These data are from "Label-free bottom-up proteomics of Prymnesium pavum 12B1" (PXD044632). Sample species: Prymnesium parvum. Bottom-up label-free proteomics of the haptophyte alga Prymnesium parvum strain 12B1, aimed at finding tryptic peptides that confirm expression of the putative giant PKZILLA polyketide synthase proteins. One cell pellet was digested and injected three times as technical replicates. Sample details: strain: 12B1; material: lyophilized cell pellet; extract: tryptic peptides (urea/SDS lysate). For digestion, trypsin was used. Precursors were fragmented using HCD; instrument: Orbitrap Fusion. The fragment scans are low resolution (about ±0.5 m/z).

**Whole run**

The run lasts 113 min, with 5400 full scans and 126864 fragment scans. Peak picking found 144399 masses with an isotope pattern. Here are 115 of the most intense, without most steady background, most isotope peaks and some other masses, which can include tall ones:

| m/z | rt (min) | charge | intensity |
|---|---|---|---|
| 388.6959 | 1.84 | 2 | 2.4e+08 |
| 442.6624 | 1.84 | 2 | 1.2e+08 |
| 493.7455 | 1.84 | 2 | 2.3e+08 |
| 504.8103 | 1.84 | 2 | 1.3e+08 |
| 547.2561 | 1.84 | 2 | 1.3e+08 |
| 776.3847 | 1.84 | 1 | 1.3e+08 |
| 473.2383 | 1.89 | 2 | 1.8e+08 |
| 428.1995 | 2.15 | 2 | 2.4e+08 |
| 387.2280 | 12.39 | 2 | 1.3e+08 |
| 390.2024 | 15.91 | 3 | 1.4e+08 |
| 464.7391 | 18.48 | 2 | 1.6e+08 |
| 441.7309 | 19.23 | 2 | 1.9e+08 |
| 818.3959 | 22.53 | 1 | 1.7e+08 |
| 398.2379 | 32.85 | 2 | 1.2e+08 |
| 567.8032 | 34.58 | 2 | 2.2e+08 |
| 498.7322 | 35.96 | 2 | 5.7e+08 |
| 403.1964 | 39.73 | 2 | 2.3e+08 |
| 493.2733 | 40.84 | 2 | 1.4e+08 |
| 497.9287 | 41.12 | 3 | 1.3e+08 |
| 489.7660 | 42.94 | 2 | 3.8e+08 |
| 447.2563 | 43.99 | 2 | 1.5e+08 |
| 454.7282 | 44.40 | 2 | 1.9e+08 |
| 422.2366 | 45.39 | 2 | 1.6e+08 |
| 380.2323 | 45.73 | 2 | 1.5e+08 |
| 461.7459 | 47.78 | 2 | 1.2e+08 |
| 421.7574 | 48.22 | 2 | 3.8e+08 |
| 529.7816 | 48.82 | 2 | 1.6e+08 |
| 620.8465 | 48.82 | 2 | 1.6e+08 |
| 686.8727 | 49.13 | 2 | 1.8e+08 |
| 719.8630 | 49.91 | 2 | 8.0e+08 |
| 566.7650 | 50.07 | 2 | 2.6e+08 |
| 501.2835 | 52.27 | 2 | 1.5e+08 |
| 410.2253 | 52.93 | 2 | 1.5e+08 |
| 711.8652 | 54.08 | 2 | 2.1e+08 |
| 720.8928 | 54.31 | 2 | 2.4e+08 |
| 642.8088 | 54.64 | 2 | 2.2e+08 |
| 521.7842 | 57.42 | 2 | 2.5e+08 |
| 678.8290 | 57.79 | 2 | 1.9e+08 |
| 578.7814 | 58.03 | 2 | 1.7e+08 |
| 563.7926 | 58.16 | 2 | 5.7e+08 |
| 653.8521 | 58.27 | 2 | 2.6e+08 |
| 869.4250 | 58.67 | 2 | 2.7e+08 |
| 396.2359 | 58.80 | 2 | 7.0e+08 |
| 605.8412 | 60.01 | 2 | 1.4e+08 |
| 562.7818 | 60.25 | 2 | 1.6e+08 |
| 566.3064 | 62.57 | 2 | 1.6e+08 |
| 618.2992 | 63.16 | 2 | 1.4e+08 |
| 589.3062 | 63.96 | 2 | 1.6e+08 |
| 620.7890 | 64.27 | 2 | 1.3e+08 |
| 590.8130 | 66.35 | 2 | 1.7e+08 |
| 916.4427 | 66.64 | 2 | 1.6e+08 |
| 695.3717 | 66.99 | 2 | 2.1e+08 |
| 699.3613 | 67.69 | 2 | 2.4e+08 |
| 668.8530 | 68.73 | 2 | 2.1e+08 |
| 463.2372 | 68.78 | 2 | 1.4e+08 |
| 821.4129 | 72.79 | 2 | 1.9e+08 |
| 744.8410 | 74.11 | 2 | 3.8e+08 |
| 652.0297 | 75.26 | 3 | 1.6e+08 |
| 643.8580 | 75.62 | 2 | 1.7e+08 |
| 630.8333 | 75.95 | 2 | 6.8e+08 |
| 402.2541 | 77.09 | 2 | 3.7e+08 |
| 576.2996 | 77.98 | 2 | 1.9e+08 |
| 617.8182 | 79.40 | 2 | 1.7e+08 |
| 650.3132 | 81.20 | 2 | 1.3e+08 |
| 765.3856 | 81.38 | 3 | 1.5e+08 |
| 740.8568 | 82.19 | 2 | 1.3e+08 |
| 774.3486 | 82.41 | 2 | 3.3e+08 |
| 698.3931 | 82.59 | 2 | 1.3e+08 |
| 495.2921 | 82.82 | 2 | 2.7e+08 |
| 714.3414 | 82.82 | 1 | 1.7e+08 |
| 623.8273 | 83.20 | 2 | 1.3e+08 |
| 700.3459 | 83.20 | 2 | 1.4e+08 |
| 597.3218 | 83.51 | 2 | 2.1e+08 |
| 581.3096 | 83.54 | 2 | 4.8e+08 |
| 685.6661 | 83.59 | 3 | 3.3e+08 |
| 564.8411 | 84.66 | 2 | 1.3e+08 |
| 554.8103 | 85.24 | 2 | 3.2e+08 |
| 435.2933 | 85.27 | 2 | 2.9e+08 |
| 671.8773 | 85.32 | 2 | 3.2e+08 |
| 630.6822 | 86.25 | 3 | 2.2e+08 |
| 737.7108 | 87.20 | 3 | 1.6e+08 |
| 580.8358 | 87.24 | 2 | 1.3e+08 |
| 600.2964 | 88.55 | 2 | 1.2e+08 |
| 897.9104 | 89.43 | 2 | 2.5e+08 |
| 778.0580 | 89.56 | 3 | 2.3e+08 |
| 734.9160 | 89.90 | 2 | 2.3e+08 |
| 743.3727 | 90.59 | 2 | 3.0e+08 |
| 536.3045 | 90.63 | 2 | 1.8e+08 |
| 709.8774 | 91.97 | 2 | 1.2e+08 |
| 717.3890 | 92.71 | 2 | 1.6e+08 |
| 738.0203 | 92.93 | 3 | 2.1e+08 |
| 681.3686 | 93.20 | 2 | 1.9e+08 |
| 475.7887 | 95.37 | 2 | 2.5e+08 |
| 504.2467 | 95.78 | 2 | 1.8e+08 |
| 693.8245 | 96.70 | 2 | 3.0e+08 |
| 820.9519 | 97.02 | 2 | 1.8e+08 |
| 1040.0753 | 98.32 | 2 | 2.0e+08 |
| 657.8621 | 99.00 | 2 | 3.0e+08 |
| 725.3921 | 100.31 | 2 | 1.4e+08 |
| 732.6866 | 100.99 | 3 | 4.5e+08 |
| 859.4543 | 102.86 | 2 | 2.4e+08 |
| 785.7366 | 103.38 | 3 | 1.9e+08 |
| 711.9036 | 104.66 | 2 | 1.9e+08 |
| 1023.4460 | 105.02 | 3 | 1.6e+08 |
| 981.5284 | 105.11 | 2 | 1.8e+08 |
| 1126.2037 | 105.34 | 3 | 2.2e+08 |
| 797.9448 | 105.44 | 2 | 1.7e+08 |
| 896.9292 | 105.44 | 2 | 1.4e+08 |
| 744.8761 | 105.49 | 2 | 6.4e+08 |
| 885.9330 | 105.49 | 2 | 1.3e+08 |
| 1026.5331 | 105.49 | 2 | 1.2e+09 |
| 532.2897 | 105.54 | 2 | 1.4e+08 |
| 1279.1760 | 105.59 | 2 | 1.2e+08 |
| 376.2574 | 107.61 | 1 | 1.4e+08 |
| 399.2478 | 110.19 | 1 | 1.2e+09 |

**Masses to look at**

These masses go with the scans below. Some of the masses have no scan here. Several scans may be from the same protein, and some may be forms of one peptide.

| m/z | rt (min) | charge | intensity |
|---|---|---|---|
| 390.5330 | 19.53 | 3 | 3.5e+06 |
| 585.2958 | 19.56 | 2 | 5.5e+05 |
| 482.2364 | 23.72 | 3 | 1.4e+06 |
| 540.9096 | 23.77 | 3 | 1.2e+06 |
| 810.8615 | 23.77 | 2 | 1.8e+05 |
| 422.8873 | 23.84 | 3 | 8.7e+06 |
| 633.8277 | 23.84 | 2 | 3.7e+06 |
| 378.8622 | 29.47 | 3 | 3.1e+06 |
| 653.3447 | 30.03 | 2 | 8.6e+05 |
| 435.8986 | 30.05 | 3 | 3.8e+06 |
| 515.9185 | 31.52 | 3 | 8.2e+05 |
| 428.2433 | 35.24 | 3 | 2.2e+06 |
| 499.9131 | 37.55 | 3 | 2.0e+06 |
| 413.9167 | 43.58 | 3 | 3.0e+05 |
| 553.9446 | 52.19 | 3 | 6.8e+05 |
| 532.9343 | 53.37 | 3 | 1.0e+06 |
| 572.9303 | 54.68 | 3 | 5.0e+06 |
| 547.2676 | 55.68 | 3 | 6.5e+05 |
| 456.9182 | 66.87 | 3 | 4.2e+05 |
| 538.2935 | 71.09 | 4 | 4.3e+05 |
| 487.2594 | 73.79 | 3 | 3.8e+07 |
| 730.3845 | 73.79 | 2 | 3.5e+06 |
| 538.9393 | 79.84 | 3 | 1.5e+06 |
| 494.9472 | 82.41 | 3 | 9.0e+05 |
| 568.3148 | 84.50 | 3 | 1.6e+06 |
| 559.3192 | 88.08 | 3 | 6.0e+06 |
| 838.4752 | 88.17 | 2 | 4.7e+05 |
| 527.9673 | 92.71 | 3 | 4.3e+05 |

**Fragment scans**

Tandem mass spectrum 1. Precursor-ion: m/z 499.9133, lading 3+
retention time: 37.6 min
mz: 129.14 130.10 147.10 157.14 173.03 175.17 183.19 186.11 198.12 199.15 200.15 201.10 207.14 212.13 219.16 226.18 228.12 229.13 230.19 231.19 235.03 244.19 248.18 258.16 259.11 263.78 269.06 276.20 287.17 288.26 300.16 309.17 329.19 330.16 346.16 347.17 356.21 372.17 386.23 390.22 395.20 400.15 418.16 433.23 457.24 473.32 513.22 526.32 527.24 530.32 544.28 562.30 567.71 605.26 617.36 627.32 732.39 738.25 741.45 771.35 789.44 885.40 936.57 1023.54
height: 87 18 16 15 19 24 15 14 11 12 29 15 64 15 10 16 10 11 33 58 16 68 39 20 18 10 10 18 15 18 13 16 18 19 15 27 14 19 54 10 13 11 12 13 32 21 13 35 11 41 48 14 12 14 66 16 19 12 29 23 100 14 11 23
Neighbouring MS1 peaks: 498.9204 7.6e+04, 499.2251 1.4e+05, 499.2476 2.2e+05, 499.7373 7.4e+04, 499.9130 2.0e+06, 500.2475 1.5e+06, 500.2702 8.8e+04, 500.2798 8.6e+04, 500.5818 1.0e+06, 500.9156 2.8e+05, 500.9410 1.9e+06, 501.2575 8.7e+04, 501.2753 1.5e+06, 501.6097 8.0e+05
Fragment matches:
  147.10 y1
  244.19 y2
  372.17 y3
  473.32 y4
  530.32 y5
  617.36 y6
  309.17 y6²⁺
  732.39 y7
  789.44 y8
  395.20 y8²⁺
  936.57 y9
  1023.54 y10
  276.20 b2
  347.17 b3
  562.30 b5
  129.14 y1-H2O
  226.18 y2-H2O
  258.16 b2-H2O
  329.19 b3-H2O
  330.16 b3-NH3
  544.28 b5-H2O
  248.18 a2
  457.24 b4-H2O or y13³⁺
  513.22 b10²⁺ or y5-NH3
Possible identities:
1. QFAQSFGDSGTKPK (0.99)
Source protein: enoyl-[acyl-carrier-protein] reductase (AB1Y20_004257, A0AB34J974)

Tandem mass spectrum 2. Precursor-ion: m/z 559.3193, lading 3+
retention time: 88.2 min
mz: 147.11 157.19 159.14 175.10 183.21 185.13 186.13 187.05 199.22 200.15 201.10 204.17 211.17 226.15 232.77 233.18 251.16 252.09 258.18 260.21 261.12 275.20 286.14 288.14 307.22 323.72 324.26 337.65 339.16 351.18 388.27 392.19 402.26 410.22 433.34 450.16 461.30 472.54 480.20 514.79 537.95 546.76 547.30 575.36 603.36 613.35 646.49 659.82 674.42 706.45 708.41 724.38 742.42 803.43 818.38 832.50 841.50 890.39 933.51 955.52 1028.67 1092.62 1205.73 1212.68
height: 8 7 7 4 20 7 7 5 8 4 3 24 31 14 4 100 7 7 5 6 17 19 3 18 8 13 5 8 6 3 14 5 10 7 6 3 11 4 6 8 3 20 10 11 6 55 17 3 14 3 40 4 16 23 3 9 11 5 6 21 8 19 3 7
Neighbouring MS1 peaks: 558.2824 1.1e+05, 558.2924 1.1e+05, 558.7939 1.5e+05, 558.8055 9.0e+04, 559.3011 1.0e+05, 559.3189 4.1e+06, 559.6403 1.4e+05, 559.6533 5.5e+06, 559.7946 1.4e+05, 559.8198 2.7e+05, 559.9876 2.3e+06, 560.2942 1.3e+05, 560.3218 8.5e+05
Fragment matches:
  147.11 y1
  204.17 y2
  275.20 y3
  388.27 y4
  613.35 y6
  307.22 y6²⁺
  742.42 y7
  841.50 y8
  955.52 y9
  1092.62 y10
  546.76 y10²⁺
  1205.73 y11
  603.36 y11²⁺
  659.82 y12²⁺
  708.41 y13²⁺
  261.12 b2
  258.18 y3-NH3
  724.38 y7-H2O
  233.18 a2
Possible identities:
1. LFPLIHNVEPQLAGK (0.99)
Source protein: Polyadenylate-binding protein (AB1Y20_007523, A0AB34IY51)

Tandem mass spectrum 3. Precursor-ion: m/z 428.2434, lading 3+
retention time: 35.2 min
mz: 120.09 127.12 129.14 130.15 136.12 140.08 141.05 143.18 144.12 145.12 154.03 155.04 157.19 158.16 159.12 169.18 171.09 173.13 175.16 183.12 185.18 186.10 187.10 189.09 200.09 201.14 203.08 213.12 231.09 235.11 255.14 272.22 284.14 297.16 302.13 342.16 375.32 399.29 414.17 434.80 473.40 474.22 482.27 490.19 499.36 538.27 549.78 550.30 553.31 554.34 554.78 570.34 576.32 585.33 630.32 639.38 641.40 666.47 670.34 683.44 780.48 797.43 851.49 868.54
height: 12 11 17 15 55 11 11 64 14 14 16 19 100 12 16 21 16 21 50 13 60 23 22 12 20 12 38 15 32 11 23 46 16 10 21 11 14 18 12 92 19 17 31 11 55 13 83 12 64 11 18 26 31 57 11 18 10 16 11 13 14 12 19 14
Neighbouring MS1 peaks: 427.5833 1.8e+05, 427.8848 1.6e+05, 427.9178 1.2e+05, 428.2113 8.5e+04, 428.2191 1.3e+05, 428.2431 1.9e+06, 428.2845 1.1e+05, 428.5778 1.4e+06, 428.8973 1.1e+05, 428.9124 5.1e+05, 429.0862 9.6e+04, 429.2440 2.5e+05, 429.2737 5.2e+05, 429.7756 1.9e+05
Fragment matches:
  175.16 y1
  272.22 y2
  499.36 y4
  570.34 y5
  683.44 y6
  342.16 y6²⁺
  797.43 y7
  399.29 y7²⁺
  868.54 y8
  434.80 y8²⁺
  549.78 y10²⁺
  585.33 y11²⁺
  185.18 b2
  554.78 b11²⁺
  255.14 y2-NH3
  553.31 y5-NH3
  666.47 y6-NH3
  157.19 a2 or y1-H2O
  554.34 y5-NH3 M+1
Possible identities:
1. LATEANLAARPR (0.99)
Source protein: Uncharacterized protein (AB1Y20_021786, A0AB34JL80)

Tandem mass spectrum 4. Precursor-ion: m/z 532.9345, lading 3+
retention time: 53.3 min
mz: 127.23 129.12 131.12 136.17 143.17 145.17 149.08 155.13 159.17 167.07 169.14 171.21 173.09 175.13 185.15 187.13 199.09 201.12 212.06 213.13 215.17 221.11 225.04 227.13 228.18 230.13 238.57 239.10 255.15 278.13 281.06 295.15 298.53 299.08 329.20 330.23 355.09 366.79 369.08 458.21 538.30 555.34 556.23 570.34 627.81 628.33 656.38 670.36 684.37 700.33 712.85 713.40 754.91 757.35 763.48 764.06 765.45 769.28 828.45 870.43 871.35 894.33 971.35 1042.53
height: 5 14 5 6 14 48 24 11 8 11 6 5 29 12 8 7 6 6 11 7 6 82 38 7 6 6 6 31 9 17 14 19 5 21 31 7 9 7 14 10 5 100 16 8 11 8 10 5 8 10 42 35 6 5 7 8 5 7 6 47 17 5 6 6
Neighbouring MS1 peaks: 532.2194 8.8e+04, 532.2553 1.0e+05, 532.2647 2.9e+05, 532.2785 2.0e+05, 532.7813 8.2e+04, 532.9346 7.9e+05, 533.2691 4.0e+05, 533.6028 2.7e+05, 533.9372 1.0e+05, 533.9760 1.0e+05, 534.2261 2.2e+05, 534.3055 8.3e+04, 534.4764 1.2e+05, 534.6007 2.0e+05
Fragment matches:
  175.13 y1
  329.20 y3
  555.34 y5
  278.13 y5²⁺
  670.36 y6
  769.28 y7
  627.81 y11²⁺
  684.37 y12²⁺
  712.85 y13²⁺
  763.48 y14²⁺
  173.09 b2
  230.13 b3
  828.45 b8
  1042.53 b10
  255.15 y2-NH3
  538.30 y5-NH3
  155.13 b2-H2O
  212.06 b3-H2O
  145.17 a2
  458.21 y4 or b5
  570.34 y10²⁺ or b11²⁺
  556.23 y5 M+1
Possible identities:
1. ATGIDRVDVDPEGPR (0.99)
Source protein: K Homology domain-containing protein (AB1Y20_015975, A0AB34K2A1)

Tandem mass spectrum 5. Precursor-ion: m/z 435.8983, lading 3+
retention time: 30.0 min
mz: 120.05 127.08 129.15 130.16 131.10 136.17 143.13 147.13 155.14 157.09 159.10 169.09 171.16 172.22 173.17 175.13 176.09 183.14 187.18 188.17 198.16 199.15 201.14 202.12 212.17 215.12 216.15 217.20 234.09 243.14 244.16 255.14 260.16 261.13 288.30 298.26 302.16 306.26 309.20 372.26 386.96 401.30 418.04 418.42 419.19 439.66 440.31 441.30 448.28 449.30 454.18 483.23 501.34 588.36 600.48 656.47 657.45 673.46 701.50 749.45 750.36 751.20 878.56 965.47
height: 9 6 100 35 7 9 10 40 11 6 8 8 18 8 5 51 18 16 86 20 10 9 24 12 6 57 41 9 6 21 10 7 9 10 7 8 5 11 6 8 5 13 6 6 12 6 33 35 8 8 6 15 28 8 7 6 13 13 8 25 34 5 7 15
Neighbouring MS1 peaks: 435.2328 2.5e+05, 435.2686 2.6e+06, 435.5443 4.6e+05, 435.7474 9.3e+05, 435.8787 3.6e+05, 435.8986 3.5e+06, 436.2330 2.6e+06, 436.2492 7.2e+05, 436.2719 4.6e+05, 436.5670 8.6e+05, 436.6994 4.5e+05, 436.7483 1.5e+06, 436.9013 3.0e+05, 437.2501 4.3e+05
Fragment matches:
  147.13 y1
  260.16 y2
  448.28 y4
  749.45 y7
  483.23 y9²⁺
  243.14 b2
  372.26 b7²⁺
  129.15 y1-H2O
  215.12 a2
  401.30 a4
Possible identities:
1. LEVSKGEDSTLK (0.99)
Source protein: START domain-containing protein (AB1Y20_020435, A0AB34JXC6)

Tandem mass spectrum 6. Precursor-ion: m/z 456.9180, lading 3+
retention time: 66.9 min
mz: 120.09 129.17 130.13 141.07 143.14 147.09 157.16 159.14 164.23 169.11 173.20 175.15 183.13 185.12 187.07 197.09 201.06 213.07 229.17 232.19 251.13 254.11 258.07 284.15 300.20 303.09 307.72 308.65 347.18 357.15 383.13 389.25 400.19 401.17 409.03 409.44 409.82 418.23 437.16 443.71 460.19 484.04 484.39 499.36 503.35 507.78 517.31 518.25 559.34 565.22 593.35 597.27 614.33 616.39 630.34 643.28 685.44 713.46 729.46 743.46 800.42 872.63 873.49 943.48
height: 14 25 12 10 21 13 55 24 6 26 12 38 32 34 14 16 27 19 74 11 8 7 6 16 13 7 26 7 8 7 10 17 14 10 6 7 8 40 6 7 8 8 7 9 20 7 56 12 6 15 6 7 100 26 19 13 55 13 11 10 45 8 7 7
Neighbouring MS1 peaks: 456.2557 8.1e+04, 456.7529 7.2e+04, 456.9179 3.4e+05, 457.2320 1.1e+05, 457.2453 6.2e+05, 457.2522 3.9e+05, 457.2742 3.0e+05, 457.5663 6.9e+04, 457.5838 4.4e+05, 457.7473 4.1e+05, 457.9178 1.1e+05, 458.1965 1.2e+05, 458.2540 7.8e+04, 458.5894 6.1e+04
Fragment matches:
  175.15 y1
  389.25 y3
  517.31 y4
  630.34 y5
  743.46 y6
  872.63 y7
  943.48 y8
  507.78 y9²⁺
  565.22 y10²⁺
  614.33 y11²⁺
  409.82 y11³⁺
  143.14 b2
  157.16 y1-H2O
  518.25 y4 M+1
Possible identities:
1. AAPDAAEILKVDR (0.99)
Source protein: Uncharacterized protein (AB1Y20_011637, A0AB34IIS2)

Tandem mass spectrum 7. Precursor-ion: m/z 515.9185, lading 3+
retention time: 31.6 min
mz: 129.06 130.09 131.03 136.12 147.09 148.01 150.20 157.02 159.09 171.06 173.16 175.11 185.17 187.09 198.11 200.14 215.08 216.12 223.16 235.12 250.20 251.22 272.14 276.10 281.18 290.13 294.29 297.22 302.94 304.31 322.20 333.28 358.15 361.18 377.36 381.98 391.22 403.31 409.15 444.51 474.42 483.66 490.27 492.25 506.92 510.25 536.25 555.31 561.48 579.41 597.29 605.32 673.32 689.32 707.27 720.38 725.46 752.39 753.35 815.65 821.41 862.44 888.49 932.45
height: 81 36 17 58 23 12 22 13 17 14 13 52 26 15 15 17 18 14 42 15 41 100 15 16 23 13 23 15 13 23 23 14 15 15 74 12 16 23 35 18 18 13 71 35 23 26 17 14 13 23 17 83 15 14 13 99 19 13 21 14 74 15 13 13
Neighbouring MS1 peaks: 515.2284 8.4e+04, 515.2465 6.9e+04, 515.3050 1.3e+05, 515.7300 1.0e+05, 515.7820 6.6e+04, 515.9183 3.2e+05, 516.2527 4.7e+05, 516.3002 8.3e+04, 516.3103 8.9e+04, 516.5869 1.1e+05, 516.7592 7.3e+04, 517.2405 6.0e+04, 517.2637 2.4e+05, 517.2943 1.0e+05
Fragment matches:
  175.11 y1
  276.10 y2
  377.36 y3
  490.27 y4
  605.32 y5
  720.38 y6
  821.41 y7
  251.22 b2
  322.20 b3
  409.15 b4
  510.25 b5
  597.29 b6
  725.46 b7
  932.45 y8-NH3
  391.22 b4-H2O
  492.25 b5-H2O
  223.16 a2
Possible identities:
1. HLASTSQTDDLTTR (0.99)
Source protein: CBS domain-containing protein (AB1Y20_016616, A0AB34IDX3)

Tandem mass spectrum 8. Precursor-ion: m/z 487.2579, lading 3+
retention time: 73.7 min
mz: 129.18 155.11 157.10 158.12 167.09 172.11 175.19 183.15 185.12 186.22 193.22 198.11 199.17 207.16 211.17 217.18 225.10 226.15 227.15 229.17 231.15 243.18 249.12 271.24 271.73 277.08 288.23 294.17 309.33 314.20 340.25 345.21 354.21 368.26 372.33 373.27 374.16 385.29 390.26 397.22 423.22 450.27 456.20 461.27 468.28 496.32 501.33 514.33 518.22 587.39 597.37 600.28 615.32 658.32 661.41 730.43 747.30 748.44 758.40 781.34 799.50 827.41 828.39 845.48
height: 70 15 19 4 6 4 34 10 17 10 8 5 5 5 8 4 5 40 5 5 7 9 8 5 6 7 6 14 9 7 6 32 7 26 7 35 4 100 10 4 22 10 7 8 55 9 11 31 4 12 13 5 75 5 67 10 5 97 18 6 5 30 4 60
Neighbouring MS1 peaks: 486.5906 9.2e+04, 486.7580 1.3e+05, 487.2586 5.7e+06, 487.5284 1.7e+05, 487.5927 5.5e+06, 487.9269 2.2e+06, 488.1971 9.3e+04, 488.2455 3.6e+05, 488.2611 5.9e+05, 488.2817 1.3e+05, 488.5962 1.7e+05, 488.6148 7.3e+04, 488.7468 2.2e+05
Fragment matches:
  175.19 y1
  288.23 y2
  385.29 y3
  193.22 y3²⁺
  514.33 y4
  661.41 y5
  748.44 y6
  845.48 y7
  423.22 y7²⁺
  243.18 b3
  340.25 b4
  397.22 b5
  199.17 b5²⁺
  468.28 b6
  615.32 b7
  799.50 b9
  157.10 y1-H2O
  271.24 y2-NH3
  368.26 y3-NH3
  496.32 y4-H2O
  730.43 y6-H2O
  225.10 b3-H2O
  226.15 b3-NH3
  450.27 b6-H2O
  597.37 b7-H2O
Possible identities:
1. GGKPGAFPSFEPIR (0.99)
Source protein: Chlorophyll a-b binding protein, chloroplastic (AB1Y20_001867, A0AB34J772)

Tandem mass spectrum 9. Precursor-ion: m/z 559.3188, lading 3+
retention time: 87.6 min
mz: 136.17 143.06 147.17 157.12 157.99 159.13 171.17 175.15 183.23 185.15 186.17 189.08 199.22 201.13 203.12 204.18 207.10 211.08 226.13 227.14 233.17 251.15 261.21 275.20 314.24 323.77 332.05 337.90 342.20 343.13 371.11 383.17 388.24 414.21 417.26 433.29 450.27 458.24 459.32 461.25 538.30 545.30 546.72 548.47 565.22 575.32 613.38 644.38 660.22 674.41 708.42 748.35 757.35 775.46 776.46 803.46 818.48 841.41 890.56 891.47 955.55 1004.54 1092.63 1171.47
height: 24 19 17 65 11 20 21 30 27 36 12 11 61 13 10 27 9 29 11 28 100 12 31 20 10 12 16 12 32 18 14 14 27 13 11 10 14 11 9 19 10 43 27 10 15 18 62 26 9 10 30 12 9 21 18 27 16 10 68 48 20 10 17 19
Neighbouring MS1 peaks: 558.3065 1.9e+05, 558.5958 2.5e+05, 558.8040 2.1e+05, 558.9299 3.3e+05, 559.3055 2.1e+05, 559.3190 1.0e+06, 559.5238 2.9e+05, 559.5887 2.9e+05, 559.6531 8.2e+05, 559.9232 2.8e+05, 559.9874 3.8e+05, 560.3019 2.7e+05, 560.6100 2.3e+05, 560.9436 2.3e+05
The same precursor as scan 2. Shared peaks include that scan's y4, y6, y8, y9, y10, y10²⁺, y12²⁺ and y13²⁺.
Fragment matches:
  147.17 y1
  204.18 y2
  275.20 y3
  388.24 y4
  613.38 y6
  841.41 y8
  955.55 y9
  1092.63 y10
  546.72 y10²⁺
  660.22 y12²⁺
  708.42 y13²⁺
  261.21 b2
  233.17 a2
Possible identities:
1. LFPLIHNVEPQLAGK (0.99)
Source protein: Polyadenylate-binding protein (AB1Y20_007523, A0AB34IY51)

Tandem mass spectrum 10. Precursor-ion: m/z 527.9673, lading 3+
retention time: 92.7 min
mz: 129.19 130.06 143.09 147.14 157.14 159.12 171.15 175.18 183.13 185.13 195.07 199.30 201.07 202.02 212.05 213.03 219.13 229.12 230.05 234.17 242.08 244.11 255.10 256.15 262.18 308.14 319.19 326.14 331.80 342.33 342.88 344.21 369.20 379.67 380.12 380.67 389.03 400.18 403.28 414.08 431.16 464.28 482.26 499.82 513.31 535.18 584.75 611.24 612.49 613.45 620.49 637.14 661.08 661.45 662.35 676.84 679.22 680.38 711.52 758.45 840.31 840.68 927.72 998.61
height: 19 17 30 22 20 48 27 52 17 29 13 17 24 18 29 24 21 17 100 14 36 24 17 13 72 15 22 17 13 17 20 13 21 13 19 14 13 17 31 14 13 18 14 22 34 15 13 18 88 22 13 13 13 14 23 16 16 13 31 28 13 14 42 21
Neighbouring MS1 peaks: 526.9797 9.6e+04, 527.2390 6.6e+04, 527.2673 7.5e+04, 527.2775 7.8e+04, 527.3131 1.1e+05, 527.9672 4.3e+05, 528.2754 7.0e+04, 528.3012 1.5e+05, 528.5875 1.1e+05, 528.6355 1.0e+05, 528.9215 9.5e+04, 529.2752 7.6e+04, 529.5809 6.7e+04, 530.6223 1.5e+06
Fragment matches:
  147.14 y1
  244.11 y2
  400.18 y3
  513.31 y4
  612.49 y5
  711.52 y6
  840.68 y7
  927.72 y8
  464.28 y8²⁺
  998.61 y9
  499.82 y9²⁺
  620.49 y12²⁺
  676.84 y13²⁺
  230.05 b2
  212.05 b2-H2O
  326.14 b3-NH3
  319.19 b7-H2O²⁺
  661.08 b13-H2O²⁺
  414.08 b4 or y12³⁺
  613.45 y5 M+1
Possible identities:
1. DNLAGLASEVVLRPK (0.99)
Source protein: Protein translocase subunit SecA (AB1Y20_022758, A0AB34JJY2)

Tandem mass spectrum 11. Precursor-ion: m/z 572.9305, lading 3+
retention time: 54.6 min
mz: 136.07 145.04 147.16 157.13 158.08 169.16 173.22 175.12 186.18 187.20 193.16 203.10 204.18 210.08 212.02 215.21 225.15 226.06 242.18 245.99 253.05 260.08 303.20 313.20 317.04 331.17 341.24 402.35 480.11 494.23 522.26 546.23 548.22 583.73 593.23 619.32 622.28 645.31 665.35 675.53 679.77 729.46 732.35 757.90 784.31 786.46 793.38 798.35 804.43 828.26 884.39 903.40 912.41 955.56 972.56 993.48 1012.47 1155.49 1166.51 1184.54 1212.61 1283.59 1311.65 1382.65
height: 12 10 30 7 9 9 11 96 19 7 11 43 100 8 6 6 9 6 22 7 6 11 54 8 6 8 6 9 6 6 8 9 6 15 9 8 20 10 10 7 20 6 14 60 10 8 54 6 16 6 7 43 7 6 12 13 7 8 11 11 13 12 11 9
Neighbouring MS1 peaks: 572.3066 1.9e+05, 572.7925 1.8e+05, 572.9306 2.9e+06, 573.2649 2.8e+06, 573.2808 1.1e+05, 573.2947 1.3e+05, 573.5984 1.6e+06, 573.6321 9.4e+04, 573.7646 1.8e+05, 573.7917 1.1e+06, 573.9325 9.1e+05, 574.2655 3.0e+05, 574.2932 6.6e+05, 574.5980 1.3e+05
Fragment matches: nothing assigned
Possible identities: unidentified

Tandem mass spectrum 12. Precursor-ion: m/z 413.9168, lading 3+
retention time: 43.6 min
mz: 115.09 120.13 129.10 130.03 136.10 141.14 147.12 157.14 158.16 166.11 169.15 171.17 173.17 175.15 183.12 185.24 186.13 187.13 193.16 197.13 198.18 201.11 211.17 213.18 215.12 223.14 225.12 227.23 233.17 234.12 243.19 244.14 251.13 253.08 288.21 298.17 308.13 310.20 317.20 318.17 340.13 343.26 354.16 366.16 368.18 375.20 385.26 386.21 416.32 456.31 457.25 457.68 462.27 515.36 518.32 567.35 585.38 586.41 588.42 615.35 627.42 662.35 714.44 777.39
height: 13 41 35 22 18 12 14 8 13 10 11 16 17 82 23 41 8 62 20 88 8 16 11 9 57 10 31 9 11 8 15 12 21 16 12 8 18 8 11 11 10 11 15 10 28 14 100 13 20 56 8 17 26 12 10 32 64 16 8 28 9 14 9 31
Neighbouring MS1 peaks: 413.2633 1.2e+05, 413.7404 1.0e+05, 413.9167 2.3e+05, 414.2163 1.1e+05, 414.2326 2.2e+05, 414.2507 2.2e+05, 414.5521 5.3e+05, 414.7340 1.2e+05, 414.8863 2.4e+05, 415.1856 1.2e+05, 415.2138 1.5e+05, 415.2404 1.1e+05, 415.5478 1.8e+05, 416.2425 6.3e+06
Fragment matches:
  175.15 y1
  317.20 y3
  515.36 y5
  308.13 y6²⁺
  288.21 b3
  462.27 b9²⁺
  157.14 y1-H2O
  158.16 y1-NH3
  416.32 y4 or b4
Possible identities:
1. TDAKPLVVVAAR (0.60)
2. ELLRLPETIR (0.10)
The fragments do not clearly separate these candidates.
Source protein: Galactose oxidase (AB1Y20_021005, A0AB34JK34), if the peptide is right

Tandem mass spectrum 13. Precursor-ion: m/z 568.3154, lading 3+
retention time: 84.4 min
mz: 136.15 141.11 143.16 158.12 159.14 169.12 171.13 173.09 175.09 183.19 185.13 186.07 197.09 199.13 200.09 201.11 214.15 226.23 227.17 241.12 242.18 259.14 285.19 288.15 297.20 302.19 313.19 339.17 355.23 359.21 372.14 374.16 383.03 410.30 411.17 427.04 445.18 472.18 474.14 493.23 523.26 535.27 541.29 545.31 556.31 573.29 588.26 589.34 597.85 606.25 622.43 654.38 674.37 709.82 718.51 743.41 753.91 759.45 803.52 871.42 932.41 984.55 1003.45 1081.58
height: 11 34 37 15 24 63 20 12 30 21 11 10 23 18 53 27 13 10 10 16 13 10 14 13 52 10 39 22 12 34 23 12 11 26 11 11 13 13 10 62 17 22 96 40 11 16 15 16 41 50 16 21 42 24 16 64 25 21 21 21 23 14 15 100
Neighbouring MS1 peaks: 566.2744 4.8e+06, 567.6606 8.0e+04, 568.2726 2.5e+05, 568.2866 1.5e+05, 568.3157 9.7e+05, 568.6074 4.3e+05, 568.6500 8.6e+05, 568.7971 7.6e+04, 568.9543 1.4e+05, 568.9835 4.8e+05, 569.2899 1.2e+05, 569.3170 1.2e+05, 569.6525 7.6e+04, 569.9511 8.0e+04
Fragment matches:
  175.09 y1
  493.23 y4
  606.25 y5
  743.41 y6
  372.14 y6²⁺
  871.42 y7
  984.55 y8
  1081.58 y9
  541.29 y9²⁺
  597.85 y10²⁺
  654.38 y11²⁺
  718.51 y12²⁺
  753.91 y13²⁺
  197.09 b2
  622.43 b6
  158.12 y1-NH3
  588.26 y5-H2O
  169.12 a2
Possible identities:
1. VPAQLLPLQHLAC(cam)SR (0.99)
Source protein: enoyl-[acyl-carrier-protein] reductase (AB1Y20_004257, A0AB34J974)

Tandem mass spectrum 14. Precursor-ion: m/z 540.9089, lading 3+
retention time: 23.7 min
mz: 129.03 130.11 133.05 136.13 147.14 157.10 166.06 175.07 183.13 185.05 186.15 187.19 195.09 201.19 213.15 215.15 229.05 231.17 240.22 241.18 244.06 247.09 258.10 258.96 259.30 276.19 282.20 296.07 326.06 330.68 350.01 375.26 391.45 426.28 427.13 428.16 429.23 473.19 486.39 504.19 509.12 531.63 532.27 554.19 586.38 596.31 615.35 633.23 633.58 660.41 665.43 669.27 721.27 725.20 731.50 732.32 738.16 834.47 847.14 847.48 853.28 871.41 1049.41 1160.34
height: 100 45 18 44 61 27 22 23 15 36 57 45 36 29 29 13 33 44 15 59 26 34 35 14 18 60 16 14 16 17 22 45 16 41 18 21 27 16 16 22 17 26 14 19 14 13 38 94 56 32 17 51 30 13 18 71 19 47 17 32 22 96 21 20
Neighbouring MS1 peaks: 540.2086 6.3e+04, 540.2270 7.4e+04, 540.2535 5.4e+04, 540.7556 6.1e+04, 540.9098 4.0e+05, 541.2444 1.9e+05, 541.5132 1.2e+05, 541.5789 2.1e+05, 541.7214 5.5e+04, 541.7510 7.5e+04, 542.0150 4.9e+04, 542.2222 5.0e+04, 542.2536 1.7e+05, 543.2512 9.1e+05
Fragment matches:
  147.14 y1
  276.19 y2
  375.26 y3
  504.19 y4
  633.23 y5
  732.32 y6
  847.48 y7
  1049.41 y9
  554.19 b5-H2O
  669.27 b6-H2O
  231.17 a2
  738.16 b13²⁺ or y13-NH3²⁺
Possible identities:
1. EEGKQDSDVEEVEK (0.99)
Source protein: Chromo domain-containing protein (AB1Y20_019713, A0AB34JUW1)

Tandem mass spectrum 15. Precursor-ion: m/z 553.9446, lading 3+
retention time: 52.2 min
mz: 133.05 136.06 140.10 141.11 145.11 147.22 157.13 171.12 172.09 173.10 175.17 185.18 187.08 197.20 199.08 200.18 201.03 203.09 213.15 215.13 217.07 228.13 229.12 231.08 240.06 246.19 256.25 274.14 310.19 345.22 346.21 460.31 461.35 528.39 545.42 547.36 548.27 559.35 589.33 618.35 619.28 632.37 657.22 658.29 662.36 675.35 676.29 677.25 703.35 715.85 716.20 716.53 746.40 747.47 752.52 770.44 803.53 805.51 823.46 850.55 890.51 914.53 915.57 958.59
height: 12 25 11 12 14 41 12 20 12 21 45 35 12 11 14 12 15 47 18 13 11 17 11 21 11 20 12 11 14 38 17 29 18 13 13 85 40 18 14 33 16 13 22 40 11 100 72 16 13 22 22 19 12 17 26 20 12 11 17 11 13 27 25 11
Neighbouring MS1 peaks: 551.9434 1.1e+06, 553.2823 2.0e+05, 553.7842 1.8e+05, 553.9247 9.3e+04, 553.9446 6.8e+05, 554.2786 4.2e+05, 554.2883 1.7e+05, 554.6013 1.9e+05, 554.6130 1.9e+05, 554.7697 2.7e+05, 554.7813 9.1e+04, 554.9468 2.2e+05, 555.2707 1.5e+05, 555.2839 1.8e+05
Fragment matches:
  175.17 y1
  246.19 y2
  345.22 y3
  173.10 y3²⁺
  460.31 y4
  547.36 y5
  274.14 y5²⁺
  618.35 y6
  675.35 y7
  746.40 y8
  803.53 y9
  890.51 y10
  528.39 b4
  770.44 b6
  914.53 b8
  658.29 b13²⁺
  157.13 y1-H2O
  228.13 y2-H2O
  215.13 a2
  548.27 y5 M+1
  619.28 y6 M+1
Possible identities:
1. ELREELSGAGASDVAR (0.99)
Source protein: Uncharacterized protein (AB1Y20_015607, A0AB34K1F6)

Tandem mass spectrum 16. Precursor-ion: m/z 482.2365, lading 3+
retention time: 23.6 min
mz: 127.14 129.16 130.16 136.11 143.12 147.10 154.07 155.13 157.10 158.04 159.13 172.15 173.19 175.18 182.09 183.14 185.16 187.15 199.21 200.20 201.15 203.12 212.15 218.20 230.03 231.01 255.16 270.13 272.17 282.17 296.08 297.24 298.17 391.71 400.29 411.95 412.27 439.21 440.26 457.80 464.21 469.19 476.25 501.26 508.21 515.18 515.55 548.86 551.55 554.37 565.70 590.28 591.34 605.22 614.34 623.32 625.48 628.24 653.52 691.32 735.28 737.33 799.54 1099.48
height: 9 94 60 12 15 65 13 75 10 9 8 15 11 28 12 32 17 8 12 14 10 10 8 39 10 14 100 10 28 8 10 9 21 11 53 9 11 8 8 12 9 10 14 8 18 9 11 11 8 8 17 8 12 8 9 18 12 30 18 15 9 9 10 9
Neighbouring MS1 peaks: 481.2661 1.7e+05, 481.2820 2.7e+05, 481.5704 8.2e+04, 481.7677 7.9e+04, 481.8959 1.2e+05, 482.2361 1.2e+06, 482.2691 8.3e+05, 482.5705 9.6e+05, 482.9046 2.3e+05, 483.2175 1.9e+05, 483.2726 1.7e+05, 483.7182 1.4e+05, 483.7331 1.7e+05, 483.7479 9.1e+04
Fragment matches:
  147.10 y1
  218.20 y2
  515.55 y5
  799.54 y7
  400.29 y7²⁺
  457.80 y8²⁺
  508.21 y9²⁺
  565.70 y10²⁺
  623.32 y11²⁺
  129.16 y1-H2O
  182.09 b2-H2O
  183.14 b2-NH3
  298.17 b3-NH3
  412.27 b4-H2O
  628.24 b6-H2O
  548.86 b10-H2O²⁺
  172.15 a2
  200.20 b2 or y2-H2O
  614.34 b11²⁺ or y11-H2O²⁺
Possible identities:
1. QADDTDQRPSLAK (0.99)
Source protein: K Homology domain-containing protein (AB1Y20_015975, A0AB34K2A1)

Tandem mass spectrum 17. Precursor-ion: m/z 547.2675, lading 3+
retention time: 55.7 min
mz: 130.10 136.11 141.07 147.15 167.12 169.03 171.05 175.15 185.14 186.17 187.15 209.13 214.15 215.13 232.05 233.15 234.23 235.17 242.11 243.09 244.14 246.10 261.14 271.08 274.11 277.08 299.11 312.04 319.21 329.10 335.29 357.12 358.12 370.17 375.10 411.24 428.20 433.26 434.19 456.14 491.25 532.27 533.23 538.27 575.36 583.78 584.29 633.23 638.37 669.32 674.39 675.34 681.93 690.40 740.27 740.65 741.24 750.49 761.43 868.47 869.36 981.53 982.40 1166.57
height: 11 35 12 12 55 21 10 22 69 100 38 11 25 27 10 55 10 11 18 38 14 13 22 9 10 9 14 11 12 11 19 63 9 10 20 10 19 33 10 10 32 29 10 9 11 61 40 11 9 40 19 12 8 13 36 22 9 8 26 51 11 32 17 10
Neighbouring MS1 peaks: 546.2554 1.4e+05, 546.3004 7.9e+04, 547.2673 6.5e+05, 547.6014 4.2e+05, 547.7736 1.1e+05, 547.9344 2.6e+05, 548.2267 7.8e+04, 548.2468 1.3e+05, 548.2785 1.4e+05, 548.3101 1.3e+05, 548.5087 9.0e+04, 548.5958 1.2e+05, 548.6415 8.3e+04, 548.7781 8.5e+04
Fragment matches:
  175.15 y1
  232.05 y2
  319.21 y3
  433.26 y4
  532.27 y5
  669.32 y6
  335.29 y6²⁺
  740.27 y7
  868.47 y8
  981.53 y9
  491.25 y9²⁺
  1166.57 y11
  583.78 y11²⁺
  633.23 y12²⁺
  690.40 y13²⁺
  261.14 b2
  375.10 b3
  214.15 y2-H2O
  215.13 y2-NH3
  243.09 b2-H2O
  357.12 b3-H2O
  456.14 b4-H2O
  233.15 a2
  434.19 y4 M+1
  533.23 y5 M+1
  869.36 y8 M+1
  982.40 y9 M+1
Possible identities:
1. EMNVGQLQAHVNSGR (0.99)
Source protein: Large ribosomal subunit protein uL15/eL18 domain-containing protein (AB1Y20_002992, A0AB34JAN4)

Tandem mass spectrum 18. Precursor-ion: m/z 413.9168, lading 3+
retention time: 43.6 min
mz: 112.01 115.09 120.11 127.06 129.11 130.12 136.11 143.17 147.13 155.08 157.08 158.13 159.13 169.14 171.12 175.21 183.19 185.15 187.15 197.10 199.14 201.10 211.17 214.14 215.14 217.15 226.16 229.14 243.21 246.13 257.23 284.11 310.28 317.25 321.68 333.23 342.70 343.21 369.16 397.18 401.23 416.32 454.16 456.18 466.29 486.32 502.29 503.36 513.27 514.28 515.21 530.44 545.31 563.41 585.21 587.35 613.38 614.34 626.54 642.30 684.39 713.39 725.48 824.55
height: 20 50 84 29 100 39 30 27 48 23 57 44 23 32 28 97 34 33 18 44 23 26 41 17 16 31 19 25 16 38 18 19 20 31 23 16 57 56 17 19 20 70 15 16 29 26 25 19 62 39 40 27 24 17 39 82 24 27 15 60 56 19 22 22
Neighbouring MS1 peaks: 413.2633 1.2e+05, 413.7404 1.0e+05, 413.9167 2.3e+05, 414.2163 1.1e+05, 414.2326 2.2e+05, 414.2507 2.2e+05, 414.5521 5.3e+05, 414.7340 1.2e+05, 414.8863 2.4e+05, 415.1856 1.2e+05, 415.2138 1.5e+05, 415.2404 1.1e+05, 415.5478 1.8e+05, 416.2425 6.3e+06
Fragment matches:
  175.21 y1
  246.13 y2
  317.25 y3
  416.32 y4
  614.34 y6
  217.15 b2
  513.27 b5
  257.23 b5²⁺
  626.54 b6
  725.48 b7
  229.14 y2-NH3
  199.14 b2-H2O
  824.55 y8 or b8
Possible identities:
1. TDAKPLVVVAAR (0.99)
Source protein: Galactose oxidase (AB1Y20_021005, A0AB34JK34)

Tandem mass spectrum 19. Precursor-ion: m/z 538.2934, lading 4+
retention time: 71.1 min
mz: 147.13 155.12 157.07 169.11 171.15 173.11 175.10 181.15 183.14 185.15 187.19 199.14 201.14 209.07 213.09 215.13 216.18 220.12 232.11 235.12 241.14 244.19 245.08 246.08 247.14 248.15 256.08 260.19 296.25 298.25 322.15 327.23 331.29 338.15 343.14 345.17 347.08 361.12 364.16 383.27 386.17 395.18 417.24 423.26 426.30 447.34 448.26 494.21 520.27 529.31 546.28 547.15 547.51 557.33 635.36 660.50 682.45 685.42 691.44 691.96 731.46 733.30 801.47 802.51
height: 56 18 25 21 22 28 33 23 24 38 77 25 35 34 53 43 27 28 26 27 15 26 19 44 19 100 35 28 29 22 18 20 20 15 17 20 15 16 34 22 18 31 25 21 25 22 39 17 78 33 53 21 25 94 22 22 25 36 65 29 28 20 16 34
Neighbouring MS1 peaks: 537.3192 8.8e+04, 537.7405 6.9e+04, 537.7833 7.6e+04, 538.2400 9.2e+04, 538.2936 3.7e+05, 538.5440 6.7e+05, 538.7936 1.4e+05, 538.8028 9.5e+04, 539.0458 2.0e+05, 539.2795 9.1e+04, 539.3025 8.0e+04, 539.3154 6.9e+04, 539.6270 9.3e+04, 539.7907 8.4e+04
Fragment matches:
  147.13 y1
  260.19 y2
  331.29 y3
  557.33 y5
  685.42 y6
  691.44 y13²⁺
  248.15 b2
  347.08 b3
  448.26 b4
  733.30 b14²⁺
  220.12 a2
Possible identities:
1. SC(cam)VTLAHPTLGTNLKPEALK (0.99)
Source protein: GB1/RHD3-type G domain-containing protein (AB1Y20_023091, A0AB34JFR9)

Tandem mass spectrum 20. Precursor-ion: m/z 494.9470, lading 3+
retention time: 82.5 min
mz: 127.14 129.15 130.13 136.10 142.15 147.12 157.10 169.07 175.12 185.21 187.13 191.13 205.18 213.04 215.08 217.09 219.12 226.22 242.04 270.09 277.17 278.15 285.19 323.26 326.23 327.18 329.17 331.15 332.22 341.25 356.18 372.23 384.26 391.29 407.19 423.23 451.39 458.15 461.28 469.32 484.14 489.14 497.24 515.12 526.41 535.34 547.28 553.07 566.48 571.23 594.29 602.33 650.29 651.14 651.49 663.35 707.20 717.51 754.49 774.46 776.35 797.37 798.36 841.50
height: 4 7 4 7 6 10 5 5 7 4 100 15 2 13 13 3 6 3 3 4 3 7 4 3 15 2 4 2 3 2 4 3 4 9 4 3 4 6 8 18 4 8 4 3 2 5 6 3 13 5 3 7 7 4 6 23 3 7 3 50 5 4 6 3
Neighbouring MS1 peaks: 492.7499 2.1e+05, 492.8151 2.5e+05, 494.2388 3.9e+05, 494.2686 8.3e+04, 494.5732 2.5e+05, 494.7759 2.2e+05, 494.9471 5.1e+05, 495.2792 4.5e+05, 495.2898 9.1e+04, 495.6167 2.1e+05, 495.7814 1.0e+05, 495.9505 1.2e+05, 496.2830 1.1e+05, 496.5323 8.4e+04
Fragment matches:
  147.12 y1
  372.23 y3
  187.13 y3²⁺
  469.32 y4
  566.48 y5
  663.35 y6
  332.22 y6²⁺
  219.12 b2
  191.13 a2
  489.14 precursor-H2O³⁺
  136.10 Imm-Y
Possible identities:
1. AFPDLYIPPPPKK (0.99)
Source protein: NADH dehydrogenase [ubiquinone] iron-sulfur protein 4, mitochondrial (AB1Y20_013435, A0AB34IIN7)

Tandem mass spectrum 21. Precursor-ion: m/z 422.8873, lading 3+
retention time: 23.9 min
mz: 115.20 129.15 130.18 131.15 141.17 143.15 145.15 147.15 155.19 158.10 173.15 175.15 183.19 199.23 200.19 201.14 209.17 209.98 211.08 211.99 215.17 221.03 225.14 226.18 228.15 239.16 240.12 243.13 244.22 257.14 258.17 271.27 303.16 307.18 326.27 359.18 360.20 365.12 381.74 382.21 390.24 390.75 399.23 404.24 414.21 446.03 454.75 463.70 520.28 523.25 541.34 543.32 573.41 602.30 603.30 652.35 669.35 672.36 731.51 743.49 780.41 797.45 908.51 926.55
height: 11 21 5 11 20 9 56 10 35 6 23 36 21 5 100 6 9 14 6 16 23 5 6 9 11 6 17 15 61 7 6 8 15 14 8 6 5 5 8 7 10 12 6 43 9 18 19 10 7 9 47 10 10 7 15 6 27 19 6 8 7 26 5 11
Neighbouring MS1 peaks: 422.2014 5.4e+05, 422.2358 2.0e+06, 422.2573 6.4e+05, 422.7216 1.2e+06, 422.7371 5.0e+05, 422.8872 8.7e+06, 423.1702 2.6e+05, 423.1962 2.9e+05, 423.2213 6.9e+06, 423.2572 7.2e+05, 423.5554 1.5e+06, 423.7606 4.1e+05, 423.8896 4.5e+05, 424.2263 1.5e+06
Fragment matches:
  175.15 y1
  303.16 y2
  404.24 y3
  541.34 y4
  271.27 y4²⁺
  669.35 y5
  797.45 y6
  399.23 y6²⁺
  926.55 y7
  463.70 y7²⁺
  520.28 y8²⁺
  228.15 b2
  158.10 y1-NH3
  523.25 y4-H2O
  652.35 y5-NH3
  326.27 y5-H2O²⁺
  780.41 y6-NH3
  390.24 y6-H2O²⁺
  908.51 y7-H2O
  454.75 y7-H2O²⁺
  200.19 a2
Possible identities:
1. NILEQQHTQR (0.99)
Source protein: Polyadenylate-binding protein (AB1Y20_007523, A0AB34IY51)

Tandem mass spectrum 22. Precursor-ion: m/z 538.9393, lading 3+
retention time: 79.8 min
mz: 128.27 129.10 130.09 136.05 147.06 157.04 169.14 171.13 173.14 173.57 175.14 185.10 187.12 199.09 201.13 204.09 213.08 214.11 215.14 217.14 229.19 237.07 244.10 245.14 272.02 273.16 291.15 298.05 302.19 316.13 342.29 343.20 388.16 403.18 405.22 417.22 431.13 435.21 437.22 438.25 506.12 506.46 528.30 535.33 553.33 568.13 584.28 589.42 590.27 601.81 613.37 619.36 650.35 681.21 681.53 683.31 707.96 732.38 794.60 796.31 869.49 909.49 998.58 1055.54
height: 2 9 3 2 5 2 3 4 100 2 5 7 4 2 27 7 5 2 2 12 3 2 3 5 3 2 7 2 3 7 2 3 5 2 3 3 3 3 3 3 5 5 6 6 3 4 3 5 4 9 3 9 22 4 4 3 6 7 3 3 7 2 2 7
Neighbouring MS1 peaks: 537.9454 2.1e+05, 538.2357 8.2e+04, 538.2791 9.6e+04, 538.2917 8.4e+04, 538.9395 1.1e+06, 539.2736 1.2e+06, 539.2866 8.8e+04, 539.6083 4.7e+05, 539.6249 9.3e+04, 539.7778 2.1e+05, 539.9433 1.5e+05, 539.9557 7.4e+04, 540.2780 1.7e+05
Fragment matches:
  147.06 y1
  204.09 y2
  291.15 y3
  405.22 y4
  619.36 y6
  732.38 y7
  869.49 y8
  435.21 y8²⁺
  998.58 y9
  1055.54 y10
  528.30 y10²⁺
  601.81 y11²⁺
  650.35 y12²⁺
  707.96 y13²⁺
  201.13 b2
  316.13 b3
  129.10 y1-H2O
  187.12 y2-NH3
  388.16 y4-NH3
  173.14 a2
Possible identities:
1. SLDPFGEHLITNSGK (0.99)
Source protein: Chromatin-remodeling complex ATPase (AB1Y20_006563, A0AB34IYG2)

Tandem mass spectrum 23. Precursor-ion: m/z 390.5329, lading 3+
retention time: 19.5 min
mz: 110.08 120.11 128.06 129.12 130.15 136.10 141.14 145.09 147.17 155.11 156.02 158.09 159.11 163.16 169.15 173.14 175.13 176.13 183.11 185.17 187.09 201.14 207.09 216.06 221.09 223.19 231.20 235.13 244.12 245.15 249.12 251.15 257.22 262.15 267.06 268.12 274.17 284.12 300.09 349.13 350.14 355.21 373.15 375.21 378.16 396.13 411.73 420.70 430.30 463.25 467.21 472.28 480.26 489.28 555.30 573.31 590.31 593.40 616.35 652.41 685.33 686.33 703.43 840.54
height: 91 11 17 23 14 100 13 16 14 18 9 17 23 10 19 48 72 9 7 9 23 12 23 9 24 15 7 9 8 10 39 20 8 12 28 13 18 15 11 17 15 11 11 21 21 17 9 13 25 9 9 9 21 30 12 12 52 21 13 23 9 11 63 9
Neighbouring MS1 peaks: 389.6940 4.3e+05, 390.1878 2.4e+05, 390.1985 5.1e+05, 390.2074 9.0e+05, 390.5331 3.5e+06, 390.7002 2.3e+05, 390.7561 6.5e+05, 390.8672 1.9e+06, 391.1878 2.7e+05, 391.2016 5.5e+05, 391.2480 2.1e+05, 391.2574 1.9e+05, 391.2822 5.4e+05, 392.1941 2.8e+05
Fragment matches:
  175.13 y1
  274.17 y2
  375.21 y3
  489.28 y4
  245.15 y4²⁺
  590.31 y5
  703.43 y6
  840.54 y7
  420.70 y7²⁺
  201.14 b2
  467.21 b4
  158.09 y1-NH3
  257.22 y2-NH3
  472.28 y4-NH3
  183.11 b2-H2O
  173.14 a2
  110.08 Imm-H
Possible identities:
1. AEEHLTNTVR (0.99)
Source protein: glutamate--tRNA ligase (AB1Y20_009695, A0AB34K5V5)

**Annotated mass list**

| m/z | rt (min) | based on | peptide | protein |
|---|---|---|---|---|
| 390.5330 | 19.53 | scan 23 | AEEHLTNTVR | glutamate--tRNA ligase (A0AB34K5V5) |
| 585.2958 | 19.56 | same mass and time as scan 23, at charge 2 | AEEHLTNTVR | glutamate--tRNA ligase (A0AB34K5V5) |
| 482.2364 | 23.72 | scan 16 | QADDTDQRPSLAK | K Homology domain-containing protein (A0AB34K2A1) |
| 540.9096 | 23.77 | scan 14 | EEGKQDSDVEEVEK | Chromo domain-containing protein (A0AB34JUW1) |
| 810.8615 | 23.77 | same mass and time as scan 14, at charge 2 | EEGKQDSDVEEVEK | Chromo domain-containing protein (A0AB34JUW1) |
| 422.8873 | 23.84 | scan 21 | NILEQQHTQR | Polyadenylate-binding protein (A0AB34IY51) |
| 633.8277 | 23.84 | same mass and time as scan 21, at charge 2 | NILEQQHTQR | Polyadenylate-binding protein (A0AB34IY51) |
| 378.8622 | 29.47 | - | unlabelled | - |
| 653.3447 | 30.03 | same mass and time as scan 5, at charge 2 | LEVSKGEDSTLK | START domain-containing protein (A0AB34JXC6) |
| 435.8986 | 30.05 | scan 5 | LEVSKGEDSTLK | START domain-containing protein (A0AB34JXC6) |
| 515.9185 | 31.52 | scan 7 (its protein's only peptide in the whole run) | HLASTSQTDDLTTR | CBS domain-containing protein (A0AB34IDX3) (rests on one peptide) |
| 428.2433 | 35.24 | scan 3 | LATEANLAARPR | Uncharacterized protein (A0AB34JL80) |
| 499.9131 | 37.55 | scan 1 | QFAQSFGDSGTKPK | enoyl-[acyl-carrier-protein] reductase (A0AB34J974) |
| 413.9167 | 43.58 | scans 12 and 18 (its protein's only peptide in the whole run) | TDAKPLVVVAAR | Galactose oxidase (A0AB34JK34) (rests on one peptide) |
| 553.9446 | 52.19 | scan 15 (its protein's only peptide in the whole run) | ELREELSGAGASDVAR | Uncharacterized protein (A0AB34K1F6) (rests on one peptide) |
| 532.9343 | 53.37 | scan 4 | ATGIDRVDVDPEGPR | K Homology domain-containing protein (A0AB34K2A1) |
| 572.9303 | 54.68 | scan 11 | unlabelled | - |
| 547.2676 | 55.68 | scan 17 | EMNVGQLQAHVNSGR | Large ribosomal subunit protein uL15/eL18 domain-containing protein (A0AB34JAN4) |
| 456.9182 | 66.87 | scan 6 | AAPDAAEILKVDR | Uncharacterized protein (A0AB34IIS2) |
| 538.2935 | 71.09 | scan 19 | SC(cam)VTLAHPTLGTNLKPEALK | GB1/RHD3-type G domain-containing protein (A0AB34JFR9) |
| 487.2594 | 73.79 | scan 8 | GGKPGAFPSFEPIR | Chlorophyll a-b binding protein, chloroplastic (A0AB34J772) |
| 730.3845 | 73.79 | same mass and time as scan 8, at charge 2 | GGKPGAFPSFEPIR | Chlorophyll a-b binding protein, chloroplastic (A0AB34J772) |
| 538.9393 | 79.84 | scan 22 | SLDPFGEHLITNSGK | Chromatin-remodeling complex ATPase (A0AB34IYG2) |
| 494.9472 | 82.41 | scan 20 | AFPDLYIPPPPKK | NADH dehydrogenase [ubiquinone] iron-sulfur protein 4, mitochondrial (A0AB34IIN7) |
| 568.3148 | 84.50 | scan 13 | VPAQLLPLQHLAC(cam)SR | enoyl-[acyl-carrier-protein] reductase (A0AB34J974) |
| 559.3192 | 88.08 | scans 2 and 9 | LFPLIHNVEPQLAGK | Polyadenylate-binding protein (A0AB34IY51) |
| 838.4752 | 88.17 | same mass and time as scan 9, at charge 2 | LFPLIHNVEPQLAGK | Polyadenylate-binding protein (A0AB34IY51) |
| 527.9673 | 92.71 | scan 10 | DNLAGLASEVVLRPK | Protein translocase subunit SecA (A0AB34JJY2) |

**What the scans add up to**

- Scans 1 and 13: 2 peptides of enoyl-[acyl-carrier-protein] reductase (AB1Y20_004257, A0AB34J974). These scans cover residues 75-88 and 296-310 of its 654 residues.
- Scans 2, 9 and 21: 2 peptides of Polyadenylate-binding protein (AB1Y20_007523, A0AB34IY51). These scans cover residues 375-384 and 572-586 of its 631 residues.
- Scans 4 and 16: 2 peptides of K Homology domain-containing protein (AB1Y20_015975, A0AB34K2A1). These scans cover residues 445-459 and 613-625 of its 793 residues.